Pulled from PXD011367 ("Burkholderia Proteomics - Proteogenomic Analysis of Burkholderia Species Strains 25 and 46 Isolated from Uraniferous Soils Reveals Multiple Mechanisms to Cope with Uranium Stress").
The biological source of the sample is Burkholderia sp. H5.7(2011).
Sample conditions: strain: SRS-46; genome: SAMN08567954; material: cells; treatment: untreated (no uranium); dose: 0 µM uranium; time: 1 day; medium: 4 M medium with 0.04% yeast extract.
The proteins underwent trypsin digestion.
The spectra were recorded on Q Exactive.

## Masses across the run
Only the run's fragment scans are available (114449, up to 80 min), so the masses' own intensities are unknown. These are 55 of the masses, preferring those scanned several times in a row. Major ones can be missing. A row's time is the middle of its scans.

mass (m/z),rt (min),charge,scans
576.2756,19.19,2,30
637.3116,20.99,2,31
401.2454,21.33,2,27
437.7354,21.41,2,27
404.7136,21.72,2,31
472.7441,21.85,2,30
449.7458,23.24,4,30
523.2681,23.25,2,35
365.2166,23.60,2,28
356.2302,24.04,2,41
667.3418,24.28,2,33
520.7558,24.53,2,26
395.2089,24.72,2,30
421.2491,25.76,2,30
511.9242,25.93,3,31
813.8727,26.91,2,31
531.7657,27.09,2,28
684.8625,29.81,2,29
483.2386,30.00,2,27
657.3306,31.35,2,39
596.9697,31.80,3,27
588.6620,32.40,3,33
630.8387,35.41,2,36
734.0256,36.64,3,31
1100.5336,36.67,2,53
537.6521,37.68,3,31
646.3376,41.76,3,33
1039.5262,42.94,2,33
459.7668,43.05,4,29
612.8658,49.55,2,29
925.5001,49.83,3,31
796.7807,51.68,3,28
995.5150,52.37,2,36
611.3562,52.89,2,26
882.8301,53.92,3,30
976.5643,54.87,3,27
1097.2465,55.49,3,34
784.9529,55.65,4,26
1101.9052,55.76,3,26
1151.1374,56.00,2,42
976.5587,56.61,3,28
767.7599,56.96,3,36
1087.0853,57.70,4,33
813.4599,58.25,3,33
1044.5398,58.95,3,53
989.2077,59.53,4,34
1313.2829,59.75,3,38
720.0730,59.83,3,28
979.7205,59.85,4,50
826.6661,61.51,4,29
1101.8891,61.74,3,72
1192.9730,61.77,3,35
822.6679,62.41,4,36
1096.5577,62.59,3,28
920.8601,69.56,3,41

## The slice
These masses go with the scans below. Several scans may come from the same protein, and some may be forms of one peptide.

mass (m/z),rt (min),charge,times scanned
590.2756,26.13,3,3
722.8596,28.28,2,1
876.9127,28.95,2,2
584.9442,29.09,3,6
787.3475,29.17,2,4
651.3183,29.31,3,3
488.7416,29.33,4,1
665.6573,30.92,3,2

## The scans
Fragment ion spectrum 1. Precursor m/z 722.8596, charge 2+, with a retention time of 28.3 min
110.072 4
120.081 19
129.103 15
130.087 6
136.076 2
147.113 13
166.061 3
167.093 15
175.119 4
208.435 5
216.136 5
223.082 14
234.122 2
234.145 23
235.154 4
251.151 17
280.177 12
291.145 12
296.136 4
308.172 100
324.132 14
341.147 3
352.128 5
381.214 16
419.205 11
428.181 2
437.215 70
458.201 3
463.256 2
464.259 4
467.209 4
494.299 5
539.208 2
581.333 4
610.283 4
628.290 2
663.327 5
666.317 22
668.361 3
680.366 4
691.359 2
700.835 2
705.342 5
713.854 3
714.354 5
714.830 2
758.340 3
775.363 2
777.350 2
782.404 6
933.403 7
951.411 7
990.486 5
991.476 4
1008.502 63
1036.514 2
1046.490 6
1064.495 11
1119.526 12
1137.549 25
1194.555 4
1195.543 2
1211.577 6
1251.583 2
Best match: LH[Carbamidomethyl]EPENSSLFSK
Match confidence: 0.75
What each peak is: 110.072 is immonium H | 120.081 is immonium F | 129.103 is y(1)-H2O | 130.087 is y(1)-NH3 | 147.113 is y(1) | 216.136 is y(2)-H2O | 234.145 is y(2) | 280.177 is a(2) | 296.136 is internal-H[Carbamidomethyl]E-CO | 308.172 is b(2) | 324.132 is internal-H[Carbamidomethyl]E | 341.147 is internal-PEN | 381.214 is y(3) | 419.205 is b(3)-H2O | 428.181 is internal-PENS | 437.215 is b(3) | 467.209 is b(8)-H2O^2 | 494.299 is y(4) | 581.333 is y(5) | 666.317 is y(11)^2 | 668.361 is y(6) | 713.854 is p-H2O^2 | 714.354 is p-H2O^2 13C | 777.350 is b(6) | 782.404 is y(7) | 933.403 is b(8)-H2O | 951.411 is b(8) | 990.486 is y(9)-H2O | 991.476 is y(9)-NH3 | 1008.502 is y(9) | 1036.514 is a(9) | 1046.490 is b(9)-H2O | 1064.495 is b(9) | 1119.526 is y(10)-H2O | 1137.549 is y(10) | 1194.555 is b(10)-NH3 | 1211.577 is b(10)

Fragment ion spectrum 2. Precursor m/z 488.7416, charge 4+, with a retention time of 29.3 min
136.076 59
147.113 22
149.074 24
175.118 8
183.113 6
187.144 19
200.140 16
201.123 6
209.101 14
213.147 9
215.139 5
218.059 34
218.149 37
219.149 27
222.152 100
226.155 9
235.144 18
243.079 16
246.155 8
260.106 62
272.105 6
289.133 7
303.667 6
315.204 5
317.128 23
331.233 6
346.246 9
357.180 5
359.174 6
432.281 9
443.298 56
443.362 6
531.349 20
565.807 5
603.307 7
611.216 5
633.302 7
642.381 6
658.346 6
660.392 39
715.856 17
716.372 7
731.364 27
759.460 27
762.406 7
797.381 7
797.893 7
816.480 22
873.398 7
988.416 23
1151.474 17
Best match: MQVYDGENLKDTDPKAK
Match confidence: 0.99
What each peak is: 136.076 is immonium Y | 147.113 is y(1) | 200.140 is y(2)-H2O | 201.123 is y(2)-NH3 | 218.149 is y(2) | 222.152 is y(4)^2 | 226.155 is internal-PK | 243.079 is b(2)-NH3 | 260.106 is b(2) | 346.246 is y(3) | 359.174 is b(3) | 443.298 is y(4) | 658.346 is y(12)^2 | 715.856 is y(13)^2

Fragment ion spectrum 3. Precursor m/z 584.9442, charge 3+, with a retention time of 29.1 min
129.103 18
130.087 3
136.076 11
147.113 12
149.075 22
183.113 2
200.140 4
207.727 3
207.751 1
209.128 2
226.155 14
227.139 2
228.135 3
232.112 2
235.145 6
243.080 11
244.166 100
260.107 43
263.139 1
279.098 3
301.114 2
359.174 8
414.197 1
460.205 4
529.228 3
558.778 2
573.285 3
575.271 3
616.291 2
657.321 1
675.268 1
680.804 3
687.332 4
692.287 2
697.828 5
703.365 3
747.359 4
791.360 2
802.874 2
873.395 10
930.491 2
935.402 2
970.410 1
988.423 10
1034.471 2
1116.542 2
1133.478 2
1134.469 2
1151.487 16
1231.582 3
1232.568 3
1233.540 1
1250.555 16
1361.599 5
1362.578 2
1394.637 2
Relative to scan 2, the neutral mass is about 199.13 Da lighter. Recurring here: scan 2's b(2), b(3) and y(1). Shifted by that mass, divided by the ion's charge: scan 2's y(4) to 244.166 (y(2) here), y(12)^2 to 558.778 (y(10)^2 here), y(13)^2 to 616.291 (y(11)^2 here).
Best match: MQVYDGENLKDTDPK
Match confidence: 0.99
What each peak is: 129.103 is y(1)-H2O | 130.087 is y(1)-NH3 | 136.076 is immonium Y | 147.113 is y(1) | 200.140 is internal-QV-CO | 226.155 is y(2)-H2O | 227.139 is y(2)-NH3 | 228.135 is internal-QV | 232.112 is a(2) | 235.145 is internal-VY-CO | 243.080 is b(2)-NH3 | 244.166 is y(2) | 260.107 is b(2) | 263.139 is internal-VY | 279.098 is internal-YD | 301.114 is internal-GEN | 359.174 is b(3) | 414.197 is internal-GENL | 460.205 is internal-KDTD | 558.778 is y(10)^2 | 575.271 is y(5) | 616.291 is y(11)^2 | 703.365 is y(6) | 747.359 is y(13)^2 | 802.874 is y(14)-NH3^2 | 930.491 is y(8) | 1116.542 is y(10) | 1231.582 is y(11) | 1394.637 is b(12)

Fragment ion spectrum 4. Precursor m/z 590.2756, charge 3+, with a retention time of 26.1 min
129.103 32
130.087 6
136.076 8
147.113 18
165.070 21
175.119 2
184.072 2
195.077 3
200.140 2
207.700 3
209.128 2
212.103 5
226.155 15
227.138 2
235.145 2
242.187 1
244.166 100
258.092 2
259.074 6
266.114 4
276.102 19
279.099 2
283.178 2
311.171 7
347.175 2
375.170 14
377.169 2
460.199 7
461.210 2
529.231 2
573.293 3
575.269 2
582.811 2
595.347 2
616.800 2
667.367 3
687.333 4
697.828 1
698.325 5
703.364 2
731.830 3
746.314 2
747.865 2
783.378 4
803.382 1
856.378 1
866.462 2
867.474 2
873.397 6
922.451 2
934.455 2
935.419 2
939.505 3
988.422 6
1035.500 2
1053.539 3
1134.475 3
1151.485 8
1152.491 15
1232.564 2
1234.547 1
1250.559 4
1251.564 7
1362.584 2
Compared with scan 3, this peptide measures about 15.99 Da heavier. Shared peaks include that scan's y(1), y(2), y(5) and y(6). Shifted by that mass: that scan's b(2) to 276.102, b(3) to 375.170.
Best match: M[Oxidation]QVYDGENLKDTDPK
Match confidence: 0.90
What each peak is: 129.103 is y(1)-H2O | 130.087 is y(1)-NH3 | 136.076 is immonium Y | 147.113 is y(1) | 212.103 is b(2)-CH4SO | 226.155 is y(2)-H2O | 227.138 is y(2)-NH3 | 242.187 is internal-LK | 244.166 is y(2) | 258.092 is b(2)-H2O | 259.074 is b(2)-NH3 | 276.102 is b(2) | 279.099 is internal-YD | 311.171 is b(3)-CH4SO | 347.175 is a(3) | 375.170 is b(3) | 575.269 is y(5) | 697.828 is y(12)^2 | 703.364 is y(6)

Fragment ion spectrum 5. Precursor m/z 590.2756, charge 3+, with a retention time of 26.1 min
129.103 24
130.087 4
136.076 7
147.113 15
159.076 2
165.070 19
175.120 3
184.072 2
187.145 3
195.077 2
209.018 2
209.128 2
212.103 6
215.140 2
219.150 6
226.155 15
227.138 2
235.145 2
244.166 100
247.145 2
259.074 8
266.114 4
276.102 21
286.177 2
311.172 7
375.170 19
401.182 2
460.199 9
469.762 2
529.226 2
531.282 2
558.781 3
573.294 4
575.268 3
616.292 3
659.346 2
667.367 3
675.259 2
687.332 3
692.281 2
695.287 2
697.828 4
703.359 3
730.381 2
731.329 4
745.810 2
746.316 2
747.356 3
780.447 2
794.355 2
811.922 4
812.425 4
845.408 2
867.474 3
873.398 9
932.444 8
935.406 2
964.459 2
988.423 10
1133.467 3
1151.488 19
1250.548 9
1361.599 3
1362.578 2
The same precursor as scan 4 and at about the same time. Shared peaks include scan 4's b(2), b(3), y(1), y(2), y(5), y(6) and y(12)^2.
Best match: M[Oxidation]QVYDGENLKDTDPK
Match confidence: 0.99
What each peak is: 129.103 is y(1)-H2O | 130.087 is y(1)-NH3 | 136.076 is immonium Y | 147.113 is y(1) | 212.103 is b(2)-CH4SO | 226.155 is y(2)-H2O | 227.138 is y(2)-NH3 | 244.166 is y(2) | 259.074 is b(2)-NH3 | 276.102 is b(2) | 311.172 is b(3)-CH4SO | 375.170 is b(3) | 558.781 is y(10)^2 | 575.268 is y(5) | 616.292 is y(11)^2 | 697.828 is y(12)^2 | 703.359 is y(6) | 747.356 is y(13)^2
Probable co-eluting peptide: VFSDAQGEVAR/2 at m/z 589.80, with 175.120 is y(1) | 247.145 is b(2) | 659.346 is y(6) | 730.381 is y(7) | 845.408 is y(8) | 932.444 is y(9)

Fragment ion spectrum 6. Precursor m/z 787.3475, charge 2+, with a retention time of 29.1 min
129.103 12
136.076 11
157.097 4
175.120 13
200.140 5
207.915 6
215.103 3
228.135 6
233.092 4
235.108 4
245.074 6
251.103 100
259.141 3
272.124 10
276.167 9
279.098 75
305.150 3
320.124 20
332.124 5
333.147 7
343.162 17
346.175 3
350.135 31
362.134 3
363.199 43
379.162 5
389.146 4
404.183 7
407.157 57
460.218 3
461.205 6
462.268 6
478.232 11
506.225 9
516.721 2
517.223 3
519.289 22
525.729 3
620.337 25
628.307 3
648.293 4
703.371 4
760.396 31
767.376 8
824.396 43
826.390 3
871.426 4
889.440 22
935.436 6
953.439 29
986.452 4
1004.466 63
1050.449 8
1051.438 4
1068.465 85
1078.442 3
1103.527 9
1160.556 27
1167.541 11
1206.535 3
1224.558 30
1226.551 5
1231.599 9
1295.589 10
Best match: DYAGVDEGM[Oxidation]TGVSTR
Match confidence: 0.99
What each peak is: 129.103 is internal-GV-CO | 136.076 is immonium Y | 157.097 is internal-GV | 175.120 is y(1) | 215.103 is internal-VD | 228.135 is internal-AGV | 235.108 is internal-YA | 251.103 is a(2) | 259.141 is y(2)-NH3 | 272.124 is internal-GVD | 276.167 is y(2) | 279.098 is b(2) | 332.124 is b(3)-H2O | 343.162 is internal-AGVD | 346.175 is y(3)-NH3 | 350.135 is b(3) | 363.199 is y(3) | 379.162 is a(4) | 389.146 is b(4)-H2O | 404.183 is y(8)-NH3^2 | 407.157 is b(4) | 462.268 is y(4) | 478.232 is a(5) | 506.225 is b(5) | 519.289 is y(5) | 525.729 is y(10)-H2O^2 | 620.337 is y(6) | 703.371 is y(7)-CH4SO | 760.396 is y(8)-CH4SO | 767.376 is y(7) | 824.396 is y(8) | 889.440 is y(9)-CH4SO | 935.436 is y(9)-H2O | 953.439 is y(9) | 1004.466 is y(10)-CH4SO | 1050.449 is y(10)-H2O | 1051.438 is y(10)-NH3 | 1068.465 is y(10) | 1160.556 is y(12)-CH4SO | 1167.541 is y(11) | 1206.535 is y(12)-H2O | 1224.558 is y(12) | 1231.599 is y(13)-CH4SO | 1295.589 is y(13)

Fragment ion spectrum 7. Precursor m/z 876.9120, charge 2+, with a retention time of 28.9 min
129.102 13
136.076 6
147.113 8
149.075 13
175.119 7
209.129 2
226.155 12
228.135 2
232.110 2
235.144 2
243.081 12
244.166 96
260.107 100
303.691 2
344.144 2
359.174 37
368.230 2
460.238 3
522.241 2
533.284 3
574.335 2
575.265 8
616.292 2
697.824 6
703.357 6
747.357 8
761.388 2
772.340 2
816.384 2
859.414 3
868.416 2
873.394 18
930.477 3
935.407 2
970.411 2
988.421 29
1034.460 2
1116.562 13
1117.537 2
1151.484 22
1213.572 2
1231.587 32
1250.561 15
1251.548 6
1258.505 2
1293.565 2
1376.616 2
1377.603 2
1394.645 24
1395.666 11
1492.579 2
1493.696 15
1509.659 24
Same neutral mass as scan 3, in a different charge state and at about the same time. The peaks in common include that scan's y(2), y(5), y(6), y(8), y(10), y(11), y(11)^2 and y(13)^2.
Best match: MQVYDGENLKDTDPK
Match confidence: 0.99
What each peak is: 129.102 is y(1)-H2O | 136.076 is immonium Y | 147.113 is y(1) | 226.155 is y(2)-H2O | 228.135 is internal-QV | 232.110 is a(2) | 243.081 is b(2)-NH3 | 244.166 is y(2) | 260.107 is b(2) | 359.174 is b(3) | 460.238 is y(4) | 522.241 is b(4) | 575.265 is y(5) | 616.292 is y(11)^2 | 697.824 is b(12)^2 | 703.357 is y(6) | 747.357 is y(13)^2 | 930.477 is y(8) | 1116.562 is y(10) | 1213.572 is y(11)-H2O | 1231.587 is y(11) | 1293.565 is b(11) | 1376.616 is b(12)-H2O | 1377.603 is b(12)-NH3 | 1394.645 is b(12) | 1493.696 is y(13) | 1509.659 is b(13)

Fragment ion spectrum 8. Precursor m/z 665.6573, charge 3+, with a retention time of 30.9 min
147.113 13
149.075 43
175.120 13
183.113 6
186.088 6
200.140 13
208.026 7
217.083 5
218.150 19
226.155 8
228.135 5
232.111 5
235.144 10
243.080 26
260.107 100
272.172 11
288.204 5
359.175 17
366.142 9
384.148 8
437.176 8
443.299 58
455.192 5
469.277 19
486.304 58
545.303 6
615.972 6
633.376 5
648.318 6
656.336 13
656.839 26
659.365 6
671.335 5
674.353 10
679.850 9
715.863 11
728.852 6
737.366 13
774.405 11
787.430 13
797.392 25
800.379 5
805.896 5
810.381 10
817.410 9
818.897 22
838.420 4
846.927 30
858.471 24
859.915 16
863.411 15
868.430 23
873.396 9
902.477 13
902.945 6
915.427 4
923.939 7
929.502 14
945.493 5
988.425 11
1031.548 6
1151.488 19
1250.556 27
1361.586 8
Relative to scan 2, the neutral mass is about 43.01 Da heavier. Shared peaks include scan 2's b(2), b(3), y(1) and y(2). Shifted by that mass, divided by the ion's charge: scan 2's y(4) to 486.304, y(12)^2 to 679.850, y(13)^2 to 737.366.
Best match: MQVYDGENLKDTDPK[Carbamyl]AK
Match confidence: 0.70
Next best: MQVYDGENLK[Carbamyl]DTDPKAK - 0.15
What each peak is (top candidate): 147.113 is y(1) | 200.140 is y(2)-H2O | 217.083 is internal-DT | 218.150 is y(2) | 228.135 is internal-QV | 232.111 is a(2) | 235.144 is y(4)-NH3^2 | 243.080 is b(2)-NH3 | 260.107 is b(2) | 359.175 is b(3) | 469.277 is y(4)-NH3 | 486.304 is y(4) | 671.335 is y(12)-NH3^2 | 679.850 is y(12)^2 | 728.852 is y(13)-NH3^2 | 737.366 is y(13)^2 | 800.379 is y(7)-NH3 | 810.381 is y(14)-NH3^2 | 817.410 is y(7) | 818.897 is y(14)^2 | 859.915 is y(15)-NH3^2 | 868.430 is y(15)^2 | 923.939 is y(16)-NH3^2 | 945.493 is y(8)

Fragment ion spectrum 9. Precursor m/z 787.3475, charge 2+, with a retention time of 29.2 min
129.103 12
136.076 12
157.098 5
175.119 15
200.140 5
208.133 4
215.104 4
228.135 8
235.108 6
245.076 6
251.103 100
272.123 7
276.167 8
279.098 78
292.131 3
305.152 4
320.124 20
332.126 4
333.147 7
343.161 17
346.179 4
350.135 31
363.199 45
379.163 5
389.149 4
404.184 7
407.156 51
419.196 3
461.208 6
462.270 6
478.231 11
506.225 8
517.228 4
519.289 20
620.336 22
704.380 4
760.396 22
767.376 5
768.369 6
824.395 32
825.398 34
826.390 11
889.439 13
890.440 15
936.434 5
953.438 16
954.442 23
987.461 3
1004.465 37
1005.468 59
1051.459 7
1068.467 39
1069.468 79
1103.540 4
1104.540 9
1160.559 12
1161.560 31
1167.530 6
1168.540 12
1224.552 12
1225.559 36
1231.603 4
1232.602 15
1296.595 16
Same precursor as scan 6 and at about the same time. Shared peaks include scan 6's y(5), y(6), y(7), y(8), y(9), y(10), y(11) and y(12).
Best match: DYAGVDEGM[Oxidation]TGVSTR
Match confidence: 0.99
What each peak is: 129.103 is internal-GV-CO | 136.076 is immonium Y | 157.098 is internal-GV | 175.119 is y(1) | 215.104 is internal-VD | 228.135 is internal-AGV | 235.108 is internal-YA | 245.076 is internal-DE | 251.103 is a(2) | 272.123 is internal-GVD | 276.167 is y(2) | 279.098 is b(2) | 292.131 is internal-YAG | 332.126 is b(3)-H2O | 343.161 is internal-AGVD | 350.135 is b(3) | 363.199 is y(3) | 379.163 is a(4) | 389.149 is b(4)-H2O | 404.184 is y(8)-NH3^2 | 407.156 is b(4) | 462.270 is y(4) | 478.231 is a(5) | 506.225 is b(5) | 519.289 is y(5) | 620.336 is y(6) | 760.396 is y(8)-CH4SO | 767.376 is y(7) | 824.395 is y(8) | 889.439 is y(9)-CH4SO | 953.438 is y(9) | 1004.465 is y(10)-CH4SO | 1068.467 is y(10) | 1103.540 is y(11)-CH4SO | 1160.559 is y(12)-CH4SO | 1167.530 is y(11) | 1224.552 is y(12)

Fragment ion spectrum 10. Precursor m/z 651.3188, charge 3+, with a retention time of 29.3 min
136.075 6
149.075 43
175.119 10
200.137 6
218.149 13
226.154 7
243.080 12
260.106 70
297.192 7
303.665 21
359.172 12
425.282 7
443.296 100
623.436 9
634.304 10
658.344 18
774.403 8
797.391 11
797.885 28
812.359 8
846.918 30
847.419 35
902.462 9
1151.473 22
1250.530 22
Same neutral mass as scan 2, in a different charge state and at about the same time. Recurring here: scan 2's b(2), b(3), y(2), y(4) and y(12)^2.
Best match: MQVYDGENLKDTDPKAK
Match confidence: 0.90
What each peak is: 136.075 is immonium Y | 200.137 is y(2)-H2O | 218.149 is y(2) | 226.154 is internal-PK | 243.080 is b(2)-NH3 | 260.106 is b(2) | 297.192 is internal-PKA | 359.172 is b(3) | 425.282 is y(4)-H2O | 443.296 is y(4) | 658.344 is y(12)^2 | 774.403 is y(7) | 797.391 is y(14)^2 | 846.918 is y(15)^2 | 847.419 is y(15)^2 13C

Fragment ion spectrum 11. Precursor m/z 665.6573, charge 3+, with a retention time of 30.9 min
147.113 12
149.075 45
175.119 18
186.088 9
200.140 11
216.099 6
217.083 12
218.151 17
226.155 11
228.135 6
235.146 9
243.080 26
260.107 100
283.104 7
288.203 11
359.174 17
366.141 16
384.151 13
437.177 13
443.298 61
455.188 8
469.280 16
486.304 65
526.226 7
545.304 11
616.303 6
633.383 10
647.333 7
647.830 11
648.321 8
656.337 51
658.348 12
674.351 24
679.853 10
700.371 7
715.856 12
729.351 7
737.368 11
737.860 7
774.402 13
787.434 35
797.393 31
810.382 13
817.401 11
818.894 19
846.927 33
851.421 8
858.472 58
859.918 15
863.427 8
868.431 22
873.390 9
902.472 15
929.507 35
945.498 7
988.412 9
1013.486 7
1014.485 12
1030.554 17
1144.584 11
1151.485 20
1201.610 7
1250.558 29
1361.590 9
Against scan 2, the neutral mass is about 43.01 Da heavier. Recurring here: scan 2's b(2), b(3), y(1) and y(2). Shifted by that mass, divided by the ion's charge: scan 2's y(4) to 486.304, y(12)^2 to 679.853, y(13)^2 to 737.368.
Best match: MQVYDGENLKDTDPK[Carbamyl]AK
Match confidence: 0.55
Next best: MQVYDGENLK[Carbamyl]DTDPKAK - 0.30
What each peak is (top candidate): 147.113 is y(1) | 200.140 is y(2)-H2O | 218.151 is y(2) | 235.146 is y(4)-NH3^2 | 243.080 is b(2)-NH3 | 260.107 is b(2) | 359.174 is b(3) | 469.280 is y(4)-NH3 | 486.304 is y(4) | 679.853 is y(12)^2 | 737.368 is y(13)^2 | 810.382 is y(14)-NH3^2 | 817.401 is y(7) | 818.894 is y(14)^2 | 859.918 is y(15)-NH3^2 | 868.431 is y(15)^2 | 945.498 is y(8)

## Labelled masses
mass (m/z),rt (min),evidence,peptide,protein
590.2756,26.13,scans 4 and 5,M[Oxidation]QVYDGENLKDTDPK,PrkA AAA domain-containing protein (A0AA88Z2D6)
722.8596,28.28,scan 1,LH[Carbamidomethyl]EPENSSLFSK (uncertain),"PrkA AAA domain-containing protein (A0AA88Z2D6), if the peptide is right"
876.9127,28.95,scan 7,MQVYDGENLKDTDPK,PrkA AAA domain-containing protein (A0AA88Z2D6)
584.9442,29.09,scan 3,MQVYDGENLKDTDPK,PrkA AAA domain-containing protein (A0AA88Z2D6)
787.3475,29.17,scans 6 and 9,DYAGVDEGM[Oxidation]TGVSTR,PrkA AAA domain-containing protein (A0AA88Z2D6)
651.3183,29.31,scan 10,MQVYDGENLKDTDPKAK,PrkA AAA domain-containing protein (A0AA88Z2D6)
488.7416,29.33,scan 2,MQVYDGENLKDTDPKAK,PrkA AAA domain-containing protein (A0AA88Z2D6)
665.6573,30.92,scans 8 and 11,MQVYDGENLKDTDPK[Carbamyl]AK (site uncertain),PrkA AAA domain-containing protein (A0AA88Z2D6)

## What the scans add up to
- Scans 2, 3, 4, 5, 6, 7, 8, 9, 10 and 11: 3 peptides of PrkA AAA domain-containing protein (DM43_3556, A0AA88Z2D6, Burkholderia cepacia). These scans cover residues 381-397 and 404-418 of its 640 residues. Scan 1 may belong here too.